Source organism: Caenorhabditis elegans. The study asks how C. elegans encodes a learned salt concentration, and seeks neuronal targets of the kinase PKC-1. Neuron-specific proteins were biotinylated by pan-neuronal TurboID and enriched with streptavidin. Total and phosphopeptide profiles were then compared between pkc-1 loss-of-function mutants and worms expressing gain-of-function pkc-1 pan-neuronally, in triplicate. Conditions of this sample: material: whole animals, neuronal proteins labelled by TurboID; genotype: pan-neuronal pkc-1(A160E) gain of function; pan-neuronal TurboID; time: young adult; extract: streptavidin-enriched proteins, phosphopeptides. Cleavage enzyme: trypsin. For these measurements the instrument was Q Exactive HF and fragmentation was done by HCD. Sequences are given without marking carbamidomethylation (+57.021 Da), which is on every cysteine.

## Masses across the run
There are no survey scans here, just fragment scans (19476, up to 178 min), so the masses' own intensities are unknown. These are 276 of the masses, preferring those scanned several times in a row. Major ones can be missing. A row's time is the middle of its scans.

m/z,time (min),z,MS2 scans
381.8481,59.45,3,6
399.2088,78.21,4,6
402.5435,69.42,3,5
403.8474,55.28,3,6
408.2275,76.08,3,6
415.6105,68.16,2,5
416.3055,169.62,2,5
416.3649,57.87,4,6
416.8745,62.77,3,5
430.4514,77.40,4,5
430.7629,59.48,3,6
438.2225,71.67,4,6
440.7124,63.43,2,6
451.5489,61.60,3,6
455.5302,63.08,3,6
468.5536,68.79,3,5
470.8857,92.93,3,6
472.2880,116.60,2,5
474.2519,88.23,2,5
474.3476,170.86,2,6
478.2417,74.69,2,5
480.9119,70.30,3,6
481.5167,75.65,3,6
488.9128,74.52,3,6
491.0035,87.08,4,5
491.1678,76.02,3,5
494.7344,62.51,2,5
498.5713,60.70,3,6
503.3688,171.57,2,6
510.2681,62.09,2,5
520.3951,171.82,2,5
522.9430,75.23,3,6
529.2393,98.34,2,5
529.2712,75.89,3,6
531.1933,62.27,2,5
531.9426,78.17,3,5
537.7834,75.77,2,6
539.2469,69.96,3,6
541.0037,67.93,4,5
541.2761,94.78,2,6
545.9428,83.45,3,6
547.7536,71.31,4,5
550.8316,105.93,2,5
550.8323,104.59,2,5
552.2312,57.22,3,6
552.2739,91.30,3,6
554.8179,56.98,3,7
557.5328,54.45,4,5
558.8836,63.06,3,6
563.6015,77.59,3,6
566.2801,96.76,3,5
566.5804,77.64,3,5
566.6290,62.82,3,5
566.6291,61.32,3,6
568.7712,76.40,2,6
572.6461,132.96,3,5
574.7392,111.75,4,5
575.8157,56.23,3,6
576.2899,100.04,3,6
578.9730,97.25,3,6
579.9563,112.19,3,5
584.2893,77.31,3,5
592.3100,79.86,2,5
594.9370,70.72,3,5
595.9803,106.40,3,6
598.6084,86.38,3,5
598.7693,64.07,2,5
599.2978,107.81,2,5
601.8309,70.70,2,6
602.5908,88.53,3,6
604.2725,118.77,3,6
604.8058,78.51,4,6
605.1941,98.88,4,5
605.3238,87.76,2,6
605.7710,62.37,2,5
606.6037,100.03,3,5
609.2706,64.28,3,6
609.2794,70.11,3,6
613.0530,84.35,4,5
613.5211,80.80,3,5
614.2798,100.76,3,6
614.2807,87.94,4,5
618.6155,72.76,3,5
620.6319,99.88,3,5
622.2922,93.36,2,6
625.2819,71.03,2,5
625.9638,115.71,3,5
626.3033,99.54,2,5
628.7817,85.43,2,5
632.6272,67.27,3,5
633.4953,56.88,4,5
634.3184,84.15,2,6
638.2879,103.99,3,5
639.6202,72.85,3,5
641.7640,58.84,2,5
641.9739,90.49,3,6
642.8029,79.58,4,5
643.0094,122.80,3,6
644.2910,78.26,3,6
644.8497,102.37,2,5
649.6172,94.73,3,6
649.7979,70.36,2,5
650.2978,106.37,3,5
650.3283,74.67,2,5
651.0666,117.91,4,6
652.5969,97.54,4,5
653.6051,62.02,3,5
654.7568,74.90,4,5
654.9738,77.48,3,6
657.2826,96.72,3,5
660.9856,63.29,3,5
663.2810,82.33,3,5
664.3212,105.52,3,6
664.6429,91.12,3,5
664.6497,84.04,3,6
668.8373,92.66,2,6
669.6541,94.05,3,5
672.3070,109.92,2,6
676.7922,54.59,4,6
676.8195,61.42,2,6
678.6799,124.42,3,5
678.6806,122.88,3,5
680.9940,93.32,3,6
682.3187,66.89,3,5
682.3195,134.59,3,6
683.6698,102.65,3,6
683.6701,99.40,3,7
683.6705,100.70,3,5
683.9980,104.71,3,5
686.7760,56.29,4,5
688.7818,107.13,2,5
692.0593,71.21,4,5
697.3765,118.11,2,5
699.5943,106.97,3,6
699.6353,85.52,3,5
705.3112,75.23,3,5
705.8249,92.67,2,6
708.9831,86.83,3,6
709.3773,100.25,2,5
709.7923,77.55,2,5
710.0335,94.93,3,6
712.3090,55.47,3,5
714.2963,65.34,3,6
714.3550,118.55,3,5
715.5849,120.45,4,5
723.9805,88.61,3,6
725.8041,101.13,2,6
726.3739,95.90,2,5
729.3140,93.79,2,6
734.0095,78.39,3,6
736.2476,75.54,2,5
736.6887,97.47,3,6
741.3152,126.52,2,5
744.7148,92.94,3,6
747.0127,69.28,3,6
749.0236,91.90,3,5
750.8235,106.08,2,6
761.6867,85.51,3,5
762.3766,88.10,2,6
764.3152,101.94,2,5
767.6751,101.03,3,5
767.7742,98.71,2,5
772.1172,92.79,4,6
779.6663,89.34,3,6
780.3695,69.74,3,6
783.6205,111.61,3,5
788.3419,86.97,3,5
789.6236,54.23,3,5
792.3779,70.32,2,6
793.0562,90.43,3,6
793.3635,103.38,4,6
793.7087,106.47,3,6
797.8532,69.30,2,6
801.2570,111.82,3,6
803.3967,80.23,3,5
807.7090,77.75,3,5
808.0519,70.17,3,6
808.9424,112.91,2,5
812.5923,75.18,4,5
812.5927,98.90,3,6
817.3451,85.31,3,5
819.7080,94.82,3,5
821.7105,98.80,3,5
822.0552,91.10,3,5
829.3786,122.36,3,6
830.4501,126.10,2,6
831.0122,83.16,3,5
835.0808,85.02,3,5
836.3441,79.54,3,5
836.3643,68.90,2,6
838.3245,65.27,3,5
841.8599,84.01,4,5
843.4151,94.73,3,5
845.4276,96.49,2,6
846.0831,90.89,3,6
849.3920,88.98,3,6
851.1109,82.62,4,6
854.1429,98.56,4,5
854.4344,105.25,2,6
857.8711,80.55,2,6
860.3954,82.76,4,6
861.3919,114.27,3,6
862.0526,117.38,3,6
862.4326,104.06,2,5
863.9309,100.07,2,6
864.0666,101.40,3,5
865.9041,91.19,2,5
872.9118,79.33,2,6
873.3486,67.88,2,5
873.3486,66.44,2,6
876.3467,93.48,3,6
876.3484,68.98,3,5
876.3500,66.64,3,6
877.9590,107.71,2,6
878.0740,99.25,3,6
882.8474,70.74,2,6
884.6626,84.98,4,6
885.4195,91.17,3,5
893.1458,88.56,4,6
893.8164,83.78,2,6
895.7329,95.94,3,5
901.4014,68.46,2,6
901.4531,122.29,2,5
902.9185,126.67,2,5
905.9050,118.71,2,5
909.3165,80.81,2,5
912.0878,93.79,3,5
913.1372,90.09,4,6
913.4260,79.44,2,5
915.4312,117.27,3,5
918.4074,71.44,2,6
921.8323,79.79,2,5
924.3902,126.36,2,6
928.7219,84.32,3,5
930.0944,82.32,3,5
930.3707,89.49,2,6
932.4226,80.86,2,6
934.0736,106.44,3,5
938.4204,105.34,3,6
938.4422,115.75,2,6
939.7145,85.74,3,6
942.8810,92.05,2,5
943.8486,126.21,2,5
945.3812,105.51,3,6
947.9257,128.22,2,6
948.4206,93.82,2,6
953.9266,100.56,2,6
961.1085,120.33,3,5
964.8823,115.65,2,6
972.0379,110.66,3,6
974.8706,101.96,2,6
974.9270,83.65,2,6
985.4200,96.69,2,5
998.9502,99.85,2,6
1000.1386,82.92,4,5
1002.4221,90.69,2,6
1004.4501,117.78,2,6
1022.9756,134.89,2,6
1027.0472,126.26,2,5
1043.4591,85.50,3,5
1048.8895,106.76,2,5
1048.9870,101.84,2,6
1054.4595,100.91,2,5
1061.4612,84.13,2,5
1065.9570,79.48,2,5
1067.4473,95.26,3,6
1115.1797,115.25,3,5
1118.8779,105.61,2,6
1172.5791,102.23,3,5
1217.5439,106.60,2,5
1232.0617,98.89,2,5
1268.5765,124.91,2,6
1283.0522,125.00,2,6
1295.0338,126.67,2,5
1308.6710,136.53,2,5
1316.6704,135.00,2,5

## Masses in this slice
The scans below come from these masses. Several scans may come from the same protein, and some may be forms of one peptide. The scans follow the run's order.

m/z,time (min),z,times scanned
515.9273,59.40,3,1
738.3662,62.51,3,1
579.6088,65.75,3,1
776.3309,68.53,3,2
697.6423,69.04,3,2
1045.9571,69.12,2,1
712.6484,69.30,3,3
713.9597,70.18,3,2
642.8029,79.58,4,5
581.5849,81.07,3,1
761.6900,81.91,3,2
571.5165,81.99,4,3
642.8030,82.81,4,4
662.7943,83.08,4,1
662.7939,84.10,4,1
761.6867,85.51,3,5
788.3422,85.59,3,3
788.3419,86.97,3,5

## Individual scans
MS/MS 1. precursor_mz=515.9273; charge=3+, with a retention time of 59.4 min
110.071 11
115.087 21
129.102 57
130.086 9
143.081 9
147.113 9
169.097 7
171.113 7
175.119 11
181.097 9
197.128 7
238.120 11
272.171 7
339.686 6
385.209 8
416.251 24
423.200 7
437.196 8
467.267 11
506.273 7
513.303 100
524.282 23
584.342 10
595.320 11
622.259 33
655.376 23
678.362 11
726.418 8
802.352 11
Top hit: KSS(ph)APAPTAAAPPATK (confidence 0.70) / KS(ph)SAPAPTAAAPPATK (confidence 0.30)
Positional isomers that this scan does not fully resolve.
From: Coiled-coil and C2 domain-containing protein 1-like (ccct-1, Q9U2M8)
Peak identities (first sequence): 129.10 -> y1-H2O, 130.09 -> y1-NH3, 143.08 -> b3-H3PO4^2+, 147.11 -> y1, 169.10 -> int. AP, 416.25 -> y4, 437.20 -> b9-H2O^2+, 513.30 -> y5, 524.28 -> b6-H3PO4, 584.34 -> y6, 622.26 -> b6, 655.38 -> y7, 726.42 -> y8, 802.35 -> b8-H2O

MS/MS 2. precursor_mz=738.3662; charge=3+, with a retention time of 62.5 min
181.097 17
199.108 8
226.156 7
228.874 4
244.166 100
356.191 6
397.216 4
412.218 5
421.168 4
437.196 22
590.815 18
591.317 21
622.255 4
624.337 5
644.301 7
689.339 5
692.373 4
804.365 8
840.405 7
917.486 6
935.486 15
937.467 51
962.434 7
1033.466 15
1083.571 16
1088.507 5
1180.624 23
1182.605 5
Top hit: KS(ph)SAPAPTAAAPPATKEPTDPK (confidence 0.40) / KSS(ph)APAPTAAAPPATKEPTDPK (confidence 0.35) / KSSAPAPT(ph)AAAPPATKEPTDPK (confidence 0.10)
Positional isomers that this scan does not fully resolve.
From: Coiled-coil and C2 domain-containing protein 1-like (ccct-1, Q9U2M8)
Peak identities (first sequence): 181.10 -> int. PT-H2O, 199.11 -> int. PT, 226.16 -> y2-H2O, 244.17 -> y2, 356.19 -> b4-H3PO4, 397.22 -> b9-H3PO4^2+, 412.22 -> int. PTAAA, 437.20 -> b9-H2O^2+, 590.82 -> y11^2+, 591.32 -> y11^2+ isotope, 622.26 -> b6, 624.34 -> int. PPATKE, 935.49 -> b11-H3PO4, 962.43 -> b10, 1033.47 -> b11, 1083.57 -> y10, 1180.62 -> y11

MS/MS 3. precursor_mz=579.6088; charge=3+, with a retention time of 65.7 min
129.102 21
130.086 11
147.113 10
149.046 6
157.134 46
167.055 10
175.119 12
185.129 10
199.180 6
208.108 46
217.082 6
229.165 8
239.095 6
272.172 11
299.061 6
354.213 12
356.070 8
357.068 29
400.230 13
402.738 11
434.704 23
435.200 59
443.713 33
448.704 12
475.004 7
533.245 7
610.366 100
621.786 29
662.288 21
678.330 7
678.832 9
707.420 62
Top hit: QAAHAAESS(ph)PPPIPQR (confidence 0.60) / QAAHAAES(ph)SPPPIPQR (confidence 0.30)
Positional isomers that this scan does not fully resolve.
From: Coiled-coil and C2 domain-containing protein 1-like (ccct-1, Q9U2M8)
Peak identities (first sequence): 175.12 -> y1, 354.21 -> y6^2+, 400.23 -> y3, 402.74 -> y7^2+, 533.25 -> b6-NH3, 610.37 -> y5, 662.29 -> b7-NH3, 707.42 -> y6

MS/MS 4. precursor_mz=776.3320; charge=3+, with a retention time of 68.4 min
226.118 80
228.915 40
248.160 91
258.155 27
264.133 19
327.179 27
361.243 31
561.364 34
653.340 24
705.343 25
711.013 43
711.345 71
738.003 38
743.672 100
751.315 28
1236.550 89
Top hit: RTS(ph)S(ph)GSLNKGDSEDGDVTLTK (confidence 0.35) / RTS(ph)SGS(ph)LNKGDSEDGDVTLTK (confidence 0.30) / RTSS(ph)GS(ph)LNKGDSEDGDVTLTK (confidence 0.10)
Positional isomers that this scan does not fully resolve.
From: Calcium-dependent secretion activator (unc-31, Q23658), if the peptide is right
Peak identities (first sequence): 248.16 -> y2, 258.16 -> b2, 327.18 -> b3-H3PO4, 361.24 -> y3, 561.36 -> y5, 743.67 -> p-H3PO4^3+, 751.32 -> b7-H3PO4, 1236.55 -> y12

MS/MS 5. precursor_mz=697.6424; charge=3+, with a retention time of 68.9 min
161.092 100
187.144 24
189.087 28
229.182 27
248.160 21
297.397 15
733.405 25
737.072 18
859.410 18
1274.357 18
Top hit: TSSGS(ph)LNKGDSEDGDVTLTK (confidence 0.25) / TSSGSLNKGDS(ph)EDGDVTLTK (confidence 0.25) / TSS(ph)GSLNKGDSEDGDVTLTK (confidence 0.05)
Positional isomers that this scan does not fully resolve.
From: Calcium-dependent secretion activator (unc-31, Q23658), if the peptide is right
Peak identities (first sequence): 161.09 -> a2, 189.09 -> b2, 248.16 -> y2, 733.41 -> y7, 859.41 -> y17-H3PO4^2+

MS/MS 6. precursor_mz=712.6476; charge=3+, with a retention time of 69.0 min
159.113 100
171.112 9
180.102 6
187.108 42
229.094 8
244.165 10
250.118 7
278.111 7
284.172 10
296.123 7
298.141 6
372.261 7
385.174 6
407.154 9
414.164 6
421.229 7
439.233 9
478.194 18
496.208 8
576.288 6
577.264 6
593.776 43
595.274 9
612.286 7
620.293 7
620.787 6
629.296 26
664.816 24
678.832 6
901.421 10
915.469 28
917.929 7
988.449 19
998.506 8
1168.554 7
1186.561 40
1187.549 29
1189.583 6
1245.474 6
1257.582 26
Top hit: SVES(ph)PEAVAPTSSTYEHHK (confidence 0.98)
From: WD repeat-containing protein 20 homolog (wdr-20, D9N129)
Peak identities: 159.11 -> a2, 171.11 -> int. AV, 187.11 -> b2, 284.17 -> y2, 298.14 -> b3-H2O, 385.17 -> b4-H3PO4, 421.23 -> y3, 593.78 -> y10^2+, 620.29 -> y11-H2O^2+, 620.79 -> y11-NH3^2+, 629.30 -> y11^2+, 678.83 -> y12^2+, 901.42 -> y7, 988.45 -> y8, 1168.55 -> y10-H2O, 1186.56 -> y10, 1257.58 -> y11

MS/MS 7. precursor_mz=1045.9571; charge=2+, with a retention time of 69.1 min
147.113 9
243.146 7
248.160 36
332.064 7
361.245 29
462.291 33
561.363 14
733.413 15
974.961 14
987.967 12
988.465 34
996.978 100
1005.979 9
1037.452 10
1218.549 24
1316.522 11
Top hit: TSSGSLNKGDS(ph)EDGDVTLTK (confidence 0.85)
From: Calcium-dependent secretion activator (unc-31, Q23658)
Peak identities: 147.11 -> y1, 243.15 -> int. NK, 248.16 -> y2, 361.25 -> y3, 462.29 -> y4, 561.36 -> y5, 733.41 -> y7, 996.98 -> p-H3PO4^2+, 1037.45 -> p-NH3^2+, 1218.55 -> y12-H3PO4, 1316.52 -> y12

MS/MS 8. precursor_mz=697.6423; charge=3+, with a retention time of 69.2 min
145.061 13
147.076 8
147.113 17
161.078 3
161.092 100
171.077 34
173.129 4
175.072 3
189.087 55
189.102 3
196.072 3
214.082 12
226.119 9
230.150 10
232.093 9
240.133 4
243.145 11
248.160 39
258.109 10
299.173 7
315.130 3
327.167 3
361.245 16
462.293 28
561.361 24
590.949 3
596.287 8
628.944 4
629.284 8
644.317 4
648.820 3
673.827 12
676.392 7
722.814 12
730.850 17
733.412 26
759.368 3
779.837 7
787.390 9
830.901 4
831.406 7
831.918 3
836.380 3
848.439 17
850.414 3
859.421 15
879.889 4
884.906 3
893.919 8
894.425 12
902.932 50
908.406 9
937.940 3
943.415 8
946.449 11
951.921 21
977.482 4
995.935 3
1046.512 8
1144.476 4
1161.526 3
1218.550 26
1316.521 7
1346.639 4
Same neutral mass as scan 7, at another charge and at about the same time. The peaks in common include scan 7's y1, y2, y3, y4, y5, y7 and y12.
Top hit: TSSGSLNKGDS(ph)EDGDVTLTK (confidence 0.99)
From: Calcium-dependent secretion activator (unc-31, Q23658)
Peak identities: 145.06 -> int. SG, 147.08 -> int. SS-CO, 147.11 -> y1, 161.09 -> a2, 171.08 -> b2-H2O, 175.07 -> int. SS, 189.09 -> b2, 214.08 -> int. SSG-H2O, 230.15 -> y2-H2O, 232.09 -> int. SSG, 243.15 -> int. NK, 248.16 -> y2, 258.11 -> b3-H2O, 315.13 -> b4-H2O, 361.25 -> y3, 462.29 -> y4, 561.36 -> y5, 629.28 -> b7-H2O, 673.83 -> y13-H3PO4^2+, 676.39 -> y6, 722.81 -> y13^2+, 730.85 -> y14-H3PO4^2+, 733.41 -> y7, 779.84 -> y14^2+, 787.39 -> y15-H3PO4^2+, 830.90 -> y16-H3PO4^2+, 831.41 -> y8-NH3, 836.38 -> y15^2+, 848.44 -> y8, 859.42 -> y17-H3PO4^2+, 879.89 -> y16^2+, 902.93 -> y18-H3PO4^2+, 908.41 -> y17^2+, 943.42 -> y18-NH3^2+, 946.45 -> y19-H3PO4^2+, 951.92 -> y18^2+, 977.48 -> y9, 1046.51 -> y10-H3PO4, 1144.48 -> y10, 1161.53 -> y11-H3PO4, 1218.55 -> y12-H3PO4, 1316.52 -> y12, 1346.64 -> y13-H3PO4

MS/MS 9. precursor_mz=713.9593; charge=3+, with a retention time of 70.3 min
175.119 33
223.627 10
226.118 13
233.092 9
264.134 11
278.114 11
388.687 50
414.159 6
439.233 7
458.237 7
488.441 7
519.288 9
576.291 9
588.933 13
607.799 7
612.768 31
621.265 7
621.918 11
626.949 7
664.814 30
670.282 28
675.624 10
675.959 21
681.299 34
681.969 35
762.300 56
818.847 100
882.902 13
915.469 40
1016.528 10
Top hit: YNKIS(ph)DDEGFDSQDRDR (confidence 0.99)
From: BAT2 N-terminal domain-containing protein (CELE_F52G3.1, Q9GZI0)
Peak identities: 175.12 -> y1, 223.63 -> y3^2+, 278.11 -> b2, 388.69 -> y6^2+, 519.29 -> b4, 612.77 -> y10^2+, 670.28 -> y11^2+, 681.30 -> p-H3PO4^3+, 762.30 -> y13-H3PO4^2+, 818.85 -> y14-H3PO4^2+, 882.90 -> y15-H3PO4^2+

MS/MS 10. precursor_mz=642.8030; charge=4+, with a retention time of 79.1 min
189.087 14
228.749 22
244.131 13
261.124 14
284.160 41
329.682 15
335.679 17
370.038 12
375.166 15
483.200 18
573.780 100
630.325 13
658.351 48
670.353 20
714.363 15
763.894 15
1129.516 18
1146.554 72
Top hit: GVSTPHT(ph)PSEVHIPYNNPEKER (confidence 0.25) / GVST(ph)PHTPSEVHIPYNNPEKER (confidence 0.20) / GVSTPHTPS(ph)EVHIPYNNPEKER (confidence 0.10)
Positional isomers that this scan does not fully resolve.
From: Calcineurin-interacting protein 2 (cnp-2, Q9U2D6), if the peptide is right
Peak identities (first sequence): 189.09 -> int. ST, 244.13 -> b3, 261.12 -> int. PY, 329.68 -> y5^2+, 375.17 -> int. PYN, 573.78 -> y9^2+, 630.33 -> y10^2+, 658.35 -> y5, 1129.52 -> y9-NH3, 1146.55 -> y9

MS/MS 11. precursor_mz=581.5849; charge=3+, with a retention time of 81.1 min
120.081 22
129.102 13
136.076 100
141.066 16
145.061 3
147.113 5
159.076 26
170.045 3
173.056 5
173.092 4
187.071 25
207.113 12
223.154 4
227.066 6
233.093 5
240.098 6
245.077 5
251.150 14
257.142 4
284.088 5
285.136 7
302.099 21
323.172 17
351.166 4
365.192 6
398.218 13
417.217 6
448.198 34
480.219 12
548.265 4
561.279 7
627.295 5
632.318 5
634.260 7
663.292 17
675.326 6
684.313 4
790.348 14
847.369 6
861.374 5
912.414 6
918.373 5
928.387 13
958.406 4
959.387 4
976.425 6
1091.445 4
Top hit: SGGSKISDDEGDSM(ox)DVK (confidence 0.90)
From: Cnd1 domain-containing protein (evl-14, G5EC05)
Peak identities: 129.10 -> y1-H2O, 145.06 -> b2, 147.11 -> y1, 257.14 -> b6-NH3^2+, 417.22 -> b5, 847.37 -> b9, 958.41 -> b10-H2O, 959.39 -> b10-NH3, 976.43 -> b10

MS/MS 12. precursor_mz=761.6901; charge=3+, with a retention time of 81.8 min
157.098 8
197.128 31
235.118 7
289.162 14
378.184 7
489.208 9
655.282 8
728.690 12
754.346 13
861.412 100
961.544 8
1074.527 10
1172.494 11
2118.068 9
Top hit: GVSTPHT(ph)PSEVHIPYNNPEK (confidence 0.25) / GVST(ph)PHTPSEVHIPYNNPEK (confidence 0.20) / GVSTPHTPS(ph)EVHIPYNNPEK (confidence 0.10) / GVS(ph)TPHTPSEVHIPYNNPEK (confidence 0.05)
Positional isomers that this scan does not fully resolve.
From: Calcineurin-interacting protein 2 (cnp-2, Q9U2D6), if the peptide is right
Peak identities (first sequence): 157.10 -> b2, 235.12 -> int. PH, 489.21 -> int. PYNN, 655.28 -> b12^2+, 861.41 -> y7, 1074.53 -> b11-H3PO4, 1172.49 -> b11

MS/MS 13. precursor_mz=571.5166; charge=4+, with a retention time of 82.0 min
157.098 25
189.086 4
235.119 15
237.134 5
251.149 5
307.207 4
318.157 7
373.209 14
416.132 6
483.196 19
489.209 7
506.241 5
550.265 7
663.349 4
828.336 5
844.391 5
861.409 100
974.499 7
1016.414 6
Top hit: GVSTPHT(ph)PSEVHIPYNNPEK (confidence 0.25) / GVST(ph)PHTPSEVHIPYNNPEK (confidence 0.20) / GVSTPHTPS(ph)EVHIPYNNPEK (confidence 0.10) / GVS(ph)TPHTPSEVHIPYNNPEK (confidence 0.05)
Positional isomers that this scan does not fully resolve.
From: Calcineurin-interacting protein 2 (cnp-2, Q9U2D6), if the peptide is right
Peak identities (first sequence): 157.10 -> b2, 189.09 -> int. ST, 235.12 -> int. PH, 237.13 -> int. VH, 251.15 -> int. HI, 373.21 -> y3, 416.13 -> int. PHT(ph), 489.21 -> int. PYNN, 550.27 -> int. PSEVH, 663.35 -> int. PSEVHI, 844.39 -> y7-NH3, 861.41 -> y7, 974.50 -> y8

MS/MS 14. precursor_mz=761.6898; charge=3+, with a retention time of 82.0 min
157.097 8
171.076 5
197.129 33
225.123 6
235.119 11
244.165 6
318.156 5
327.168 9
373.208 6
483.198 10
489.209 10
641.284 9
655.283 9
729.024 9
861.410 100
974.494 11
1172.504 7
Top hit: GVST(ph)PHTPSEVHIPYNNPEK (confidence 0.35) / GVSTPHT(ph)PSEVHIPYNNPEK (confidence 0.30) / GVS(ph)TPHTPSEVHIPYNNPEK (confidence 0.15) / GVSTPHTPS(ph)EVHIPYNNPEK (confidence 0.10)
Positional isomers that this scan does not fully resolve.
From: Calcineurin-interacting protein 2 (cnp-2, Q9U2D6)
Peak identities (first sequence): 157.10 -> b2, 235.12 -> int. PH, 327.17 -> b4-H3PO4, 373.21 -> y3, 489.21 -> int. PYNN, 655.28 -> b12^2+, 729.02 -> p-H3PO4^3+, 861.41 -> y7, 974.49 -> y8, 1172.50 -> b11

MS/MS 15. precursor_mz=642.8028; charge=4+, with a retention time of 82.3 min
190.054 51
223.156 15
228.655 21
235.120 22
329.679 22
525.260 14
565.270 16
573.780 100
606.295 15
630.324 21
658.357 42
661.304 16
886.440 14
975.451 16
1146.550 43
Top hit: GVSTPHT(ph)PSEVHIPYNNPEKER (confidence 0.30) / GVST(ph)PHTPSEVHIPYNNPEKER (confidence 0.30) / GVS(ph)TPHTPSEVHIPYNNPEKER (confidence 0.15) / GVSTPHTPS(ph)EVHIPYNNPEKER (confidence 0.10)
Positional isomers that this scan does not fully resolve.
From: Calcineurin-interacting protein 2 (cnp-2, Q9U2D6)
Peak identities (first sequence): 235.12 -> int. PH, 329.68 -> y5^2+, 525.26 -> y8^2+, 565.27 -> y9-NH3^2+, 573.78 -> y9^2+, 606.30 -> b12-H3PO4^2+, 630.32 -> y10^2+, 658.36 -> y5, 886.44 -> y7, 975.45 -> b10-H3PO4, 1146.55 -> y9

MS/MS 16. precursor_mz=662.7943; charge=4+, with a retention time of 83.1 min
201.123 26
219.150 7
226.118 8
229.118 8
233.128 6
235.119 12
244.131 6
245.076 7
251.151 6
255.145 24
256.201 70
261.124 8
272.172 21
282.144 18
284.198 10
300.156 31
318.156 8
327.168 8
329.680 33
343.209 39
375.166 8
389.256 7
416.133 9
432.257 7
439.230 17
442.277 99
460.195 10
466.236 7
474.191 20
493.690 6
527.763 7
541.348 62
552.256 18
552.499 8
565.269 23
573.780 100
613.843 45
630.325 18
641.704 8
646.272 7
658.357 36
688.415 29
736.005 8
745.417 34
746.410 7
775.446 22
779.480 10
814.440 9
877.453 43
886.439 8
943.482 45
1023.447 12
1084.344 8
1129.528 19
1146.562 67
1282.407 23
Top hit: GVST(ph)PHT(ph)PSEVHIPYNNPEKER (confidence 0.35) / GVSTPHT(ph)PS(ph)EVHIPYNNPEKER (confidence 0.20) / GVST(ph)PHTPS(ph)EVHIPYNNPEKER (confidence 0.15) / GVS(ph)TPHT(ph)PSEVHIPYNNPEKER (confidence 0.10)
Positional isomers that this scan does not fully resolve.
From: Calcineurin-interacting protein 2 (cnp-2, Q9U2D6)
Peak identities (first sequence): 226.12 -> b3-H2O, 244.13 -> b3, 327.17 -> b4-H3PO4, 329.68 -> y5^2+, 375.17 -> int. PYN, 416.13 -> int. T(ph)PH, 432.26 -> y3, 466.24 -> y11^3+, 565.27 -> y9-NH3^2+, 573.78 -> y9^2+, 630.33 -> y10^2+, 646.27 -> b12-H3PO4^2+, 658.36 -> y5, 886.44 -> y7, 1129.53 -> y9-NH3, 1146.56 -> y9

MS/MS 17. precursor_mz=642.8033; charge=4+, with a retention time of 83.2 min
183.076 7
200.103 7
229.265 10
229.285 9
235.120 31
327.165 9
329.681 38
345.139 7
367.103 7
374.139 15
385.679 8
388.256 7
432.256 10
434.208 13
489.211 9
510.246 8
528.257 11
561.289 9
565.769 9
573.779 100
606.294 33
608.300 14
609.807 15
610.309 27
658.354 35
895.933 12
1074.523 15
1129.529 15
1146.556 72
Top hit: GVST(ph)PHTPSEVHIPYNNPEKER (confidence 0.35) / GVSTPHT(ph)PSEVHIPYNNPEKER (confidence 0.25) / GVS(ph)TPHTPSEVHIPYNNPEKER (confidence 0.15) / GVSTPHTPS(ph)EVHIPYNNPEKER (confidence 0.10)
Positional isomers that this scan does not fully resolve.
From: Calcineurin-interacting protein 2 (cnp-2, Q9U2D6)
Peak identities (first sequence): 235.12 -> int. PH, 327.17 -> b4-H3PO4, 329.68 -> y5^2+, 432.26 -> y3, 489.21 -> int. PYNN, 561.29 -> y4, 573.78 -> y9^2+, 606.29 -> b12-H3PO4^2+, 658.35 -> y5, 895.93 -> y15-H2O^2+, 1074.52 -> b11-H3PO4, 1129.53 -> y9-NH3, 1146.56 -> y9

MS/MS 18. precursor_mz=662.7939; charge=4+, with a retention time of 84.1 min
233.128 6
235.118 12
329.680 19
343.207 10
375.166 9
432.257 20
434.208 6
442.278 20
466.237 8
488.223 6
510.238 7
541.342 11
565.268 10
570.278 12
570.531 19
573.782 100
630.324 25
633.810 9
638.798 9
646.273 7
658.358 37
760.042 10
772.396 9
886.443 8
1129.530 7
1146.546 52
Top hit: GVST(ph)PHT(ph)PSEVHIPYNNPEKER (confidence 0.30) / GVST(ph)PHTPS(ph)EVHIPYNNPEKER (confidence 0.15) / GVSTPHT(ph)PS(ph)EVHIPYNNPEKER (confidence 0.15) / GVS(ph)TPHT(ph)PSEVHIPYNNPEKER (confidence 0.10)
Positional isomers that this scan does not fully resolve.
From: Calcineurin-interacting protein 2 (cnp-2, Q9U2D6), if the peptide is right
Peak identities (first sequence): 235.12 -> int. PH, 329.68 -> y5^2+, 375.17 -> int. PYN, 432.26 -> y3, 466.24 -> y11^3+, 565.27 -> y9-NH3^2+, 573.78 -> y9^2+, 630.32 -> y10^2+, 646.27 -> b12-H3PO4^2+, 658.36 -> y5, 772.40 -> y6, 886.44 -> y7, 1129.53 -> y9-NH3, 1146.55 -> y9

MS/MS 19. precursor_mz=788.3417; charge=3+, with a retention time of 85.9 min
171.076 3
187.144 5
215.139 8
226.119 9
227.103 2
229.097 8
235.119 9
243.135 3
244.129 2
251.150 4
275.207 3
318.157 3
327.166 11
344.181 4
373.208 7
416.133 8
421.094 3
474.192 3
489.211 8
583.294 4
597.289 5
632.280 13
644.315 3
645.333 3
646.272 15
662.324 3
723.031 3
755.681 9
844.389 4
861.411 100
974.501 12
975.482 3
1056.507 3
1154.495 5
Top hit: GVSTPHT(ph)PS(ph)EVHIPYNNPEK (confidence 0.45) / GVST(ph)PHTPS(ph)EVHIPYNNPEK (confidence 0.30) / GVST(ph)PHT(ph)PSEVHIPYNNPEK (confidence 0.10)
Positional isomers that this scan does not fully resolve.
From: Calcineurin-interacting protein 2 (cnp-2, Q9U2D6)
Peak identities (first sequence): 226.12 -> b3-H2O, 227.10 -> int. PE, 235.12 -> int. PH, 244.13 -> b3, 251.15 -> int. HI, 327.17 -> b4-H2O, 373.21 -> y3, 416.13 -> int. PHT(ph), 489.21 -> int. PYNN, 583.29 -> y5-H2O, 646.27 -> b12-H3PO4^2+, 662.32 -> b7-H3PO4, 755.68 -> p-H3PO4^3+, 844.39 -> y7-NH3, 861.41 -> y7, 974.50 -> y8, 1154.50 -> b11-H3PO4

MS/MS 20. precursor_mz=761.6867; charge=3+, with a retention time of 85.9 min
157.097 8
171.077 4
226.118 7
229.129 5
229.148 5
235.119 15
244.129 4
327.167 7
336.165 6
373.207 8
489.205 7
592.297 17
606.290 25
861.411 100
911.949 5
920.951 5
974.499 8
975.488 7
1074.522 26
Top hit: GVSTPHT(ph)PSEVHIPYNNPEK (confidence 0.55) / GVSTPHTPS(ph)EVHIPYNNPEK (confidence 0.20) / GVST(ph)PHTPSEVHIPYNNPEK (confidence 0.10)
Positional isomers that this scan does not fully resolve.
From: Calcineurin-interacting protein 2 (cnp-2, Q9U2D6)
Peak identities (first sequence): 157.10 -> b2, 226.12 -> b3-H2O, 235.12 -> y4-H2O^2+, 244.13 -> b3, 327.17 -> b4-H2O, 336.17 -> int. TPH, 373.21 -> y3, 606.29 -> b12-H3PO4^2+, 861.41 -> y7, 920.95 -> y16-H3PO4^2+, 974.50 -> y8, 1074.52 -> b11-H3PO4

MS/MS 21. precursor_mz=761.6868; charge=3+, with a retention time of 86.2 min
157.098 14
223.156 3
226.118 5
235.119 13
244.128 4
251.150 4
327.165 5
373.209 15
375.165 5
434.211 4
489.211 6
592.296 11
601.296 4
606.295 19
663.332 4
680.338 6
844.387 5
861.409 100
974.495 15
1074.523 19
Top hit: GVSTPHTPS(ph)EVHIPYNNPEK (confidence 0.55) / GVSTPHT(ph)PSEVHIPYNNPEK (confidence 0.20) / GVST(ph)PHTPSEVHIPYNNPEK (confidence 0.10) / GVS(ph)TPHTPSEVHIPYNNPEK (confidence 0.05)
Positional isomers that this scan does not fully resolve.
From: Calcineurin-interacting protein 2 (cnp-2, Q9U2D6)
Peak identities (first sequence): 157.10 -> b2, 223.16 -> int. HI-CO, 226.12 -> b3-H2O, 235.12 -> int. PH, 244.13 -> b3, 251.15 -> int. HI, 327.17 -> b4-H2O, 373.21 -> y3, 375.17 -> int. PYN, 489.21 -> int. PYNN, 601.30 -> y5, 606.30 -> b12-H3PO4^2+, 680.34 -> b7, 844.39 -> y7-NH3, 861.41 -> y7, 974.50 -> y8, 1074.52 -> b11-H3PO4

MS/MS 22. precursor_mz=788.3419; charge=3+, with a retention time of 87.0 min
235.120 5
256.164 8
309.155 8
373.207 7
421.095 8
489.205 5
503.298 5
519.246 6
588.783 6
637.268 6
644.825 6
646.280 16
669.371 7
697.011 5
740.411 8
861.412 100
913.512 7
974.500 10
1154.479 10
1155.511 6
Top hit: GVST(ph)PHT(ph)PSEVHIPYNNPEK (confidence 0.25) / GVS(ph)TPHT(ph)PSEVHIPYNNPEK (confidence 0.10) / GVSTPHT(ph)PS(ph)EVHIPYNNPEK (confidence 0.10) / GVST(ph)PHTPS(ph)EVHIPYNNPEK (confidence 0.10)
Positional isomers that this scan does not fully resolve.
From: Calcineurin-interacting protein 2 (cnp-2, Q9U2D6), if the peptide is right
Peak identities (first sequence): 235.12 -> y4-H2O^2+, 373.21 -> y3, 646.28 -> b12-H3PO4^2+, 861.41 -> y7, 974.50 -> y8, 1154.48 -> b11-H3PO4

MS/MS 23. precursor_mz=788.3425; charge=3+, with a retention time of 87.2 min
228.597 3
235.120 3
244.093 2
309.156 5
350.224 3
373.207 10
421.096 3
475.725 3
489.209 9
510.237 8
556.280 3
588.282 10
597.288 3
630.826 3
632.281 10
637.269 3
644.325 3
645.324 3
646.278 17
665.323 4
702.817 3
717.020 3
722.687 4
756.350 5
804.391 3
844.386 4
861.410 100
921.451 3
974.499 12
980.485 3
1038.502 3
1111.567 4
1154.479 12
Top hit: GVST(ph)PHT(ph)PSEVHIPYNNPEK (confidence 0.25) / GVS(ph)TPHT(ph)PSEVHIPYNNPEK (confidence 0.10) / GVST(ph)PHTPS(ph)EVHIPYNNPEK (confidence 0.10) / GVSTPHT(ph)PS(ph)EVHIPYNNPEK (confidence 0.05)
Positional isomers that this scan does not fully resolve.
From: Calcineurin-interacting protein 2 (cnp-2, Q9U2D6), if the peptide is right
Peak identities (first sequence): 235.12 -> y4-H2O^2+, 373.21 -> y3, 489.21 -> int. PYNN, 556.28 -> y9^2+, 646.28 -> b12-H3PO4^2+, 702.82 -> b13-H3PO4^2+, 844.39 -> y7-NH3, 861.41 -> y7, 974.50 -> y8, 1111.57 -> y9, 1154.48 -> b11-H3PO4

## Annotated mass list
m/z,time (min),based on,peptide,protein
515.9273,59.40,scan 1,KSS(ph)APAPTAAAPPATK (site uncertain),ccct-1
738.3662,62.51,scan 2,KS(ph)SAPAPTAAAPPATKEPTDPK (site uncertain),ccct-1
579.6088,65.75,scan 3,QAAHAAESS(ph)PPPIPQR (site uncertain),ccct-1
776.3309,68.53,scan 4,RTS(ph)S(ph)GSLNKGDSEDGDVTLTK (only a guess),"unc-31, if the peptide is right"
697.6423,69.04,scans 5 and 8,TSSGSLNKGDS(ph)EDGDVTLTK,unc-31
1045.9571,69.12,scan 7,TSSGSLNKGDS(ph)EDGDVTLTK,unc-31
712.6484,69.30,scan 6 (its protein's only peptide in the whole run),SVES(ph)PEAVAPTSSTYEHHK,wdr-20 (rests on one peptide)
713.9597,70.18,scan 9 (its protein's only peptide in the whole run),YNKIS(ph)DDEGFDSQDRDR,BAT2 N-terminal domain-containing protein (Q9GZI0) (rests on one peptide)
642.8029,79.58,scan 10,GVSTPHT(ph)PSEVHIPYNNPEKER (only a guess),"cnp-2, if the peptide is right"
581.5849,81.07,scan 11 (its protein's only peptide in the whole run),SGGSKISDDEGDSM(ox)DVK,evl-14 (rests on one peptide)
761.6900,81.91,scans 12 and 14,GVST(ph)PHTPSEVHIPYNNPEK (site uncertain),cnp-2
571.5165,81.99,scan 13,GVSTPHT(ph)PSEVHIPYNNPEK (only a guess),"cnp-2, if the peptide is right"
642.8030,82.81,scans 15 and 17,GVST(ph)PHTPSEVHIPYNNPEKER (site uncertain),cnp-2
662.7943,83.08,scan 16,GVST(ph)PHT(ph)PSEVHIPYNNPEKER (site uncertain),cnp-2
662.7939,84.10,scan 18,GVST(ph)PHT(ph)PSEVHIPYNNPEKER (only a guess),"cnp-2, if the peptide is right"
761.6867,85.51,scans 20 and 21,GVSTPHT(ph)PSEVHIPYNNPEK (site uncertain),cnp-2
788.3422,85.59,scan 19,GVSTPHT(ph)PS(ph)EVHIPYNNPEK (site uncertain),cnp-2
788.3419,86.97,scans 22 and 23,GVST(ph)PHT(ph)PSEVHIPYNNPEK (only a guess),"cnp-2, if the peptide is right"

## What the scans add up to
- Scans 1, 2 and 3: 3 peptides of Coiled-coil and C2 domain-containing protein 1-like (ccct-1, Q9U2M8). These scans cover residues 225-262 of its 781 residues.
- Scans 14, 15, 16, 17, 19, 20 and 21: 2 peptides of Calcineurin-interacting protein 2 (cnp-2, Q9U2D6). These scans cover residues 647-668 of its 732 residues. Scans 10, 12, 13, 18, 22 and 23 may belong here too.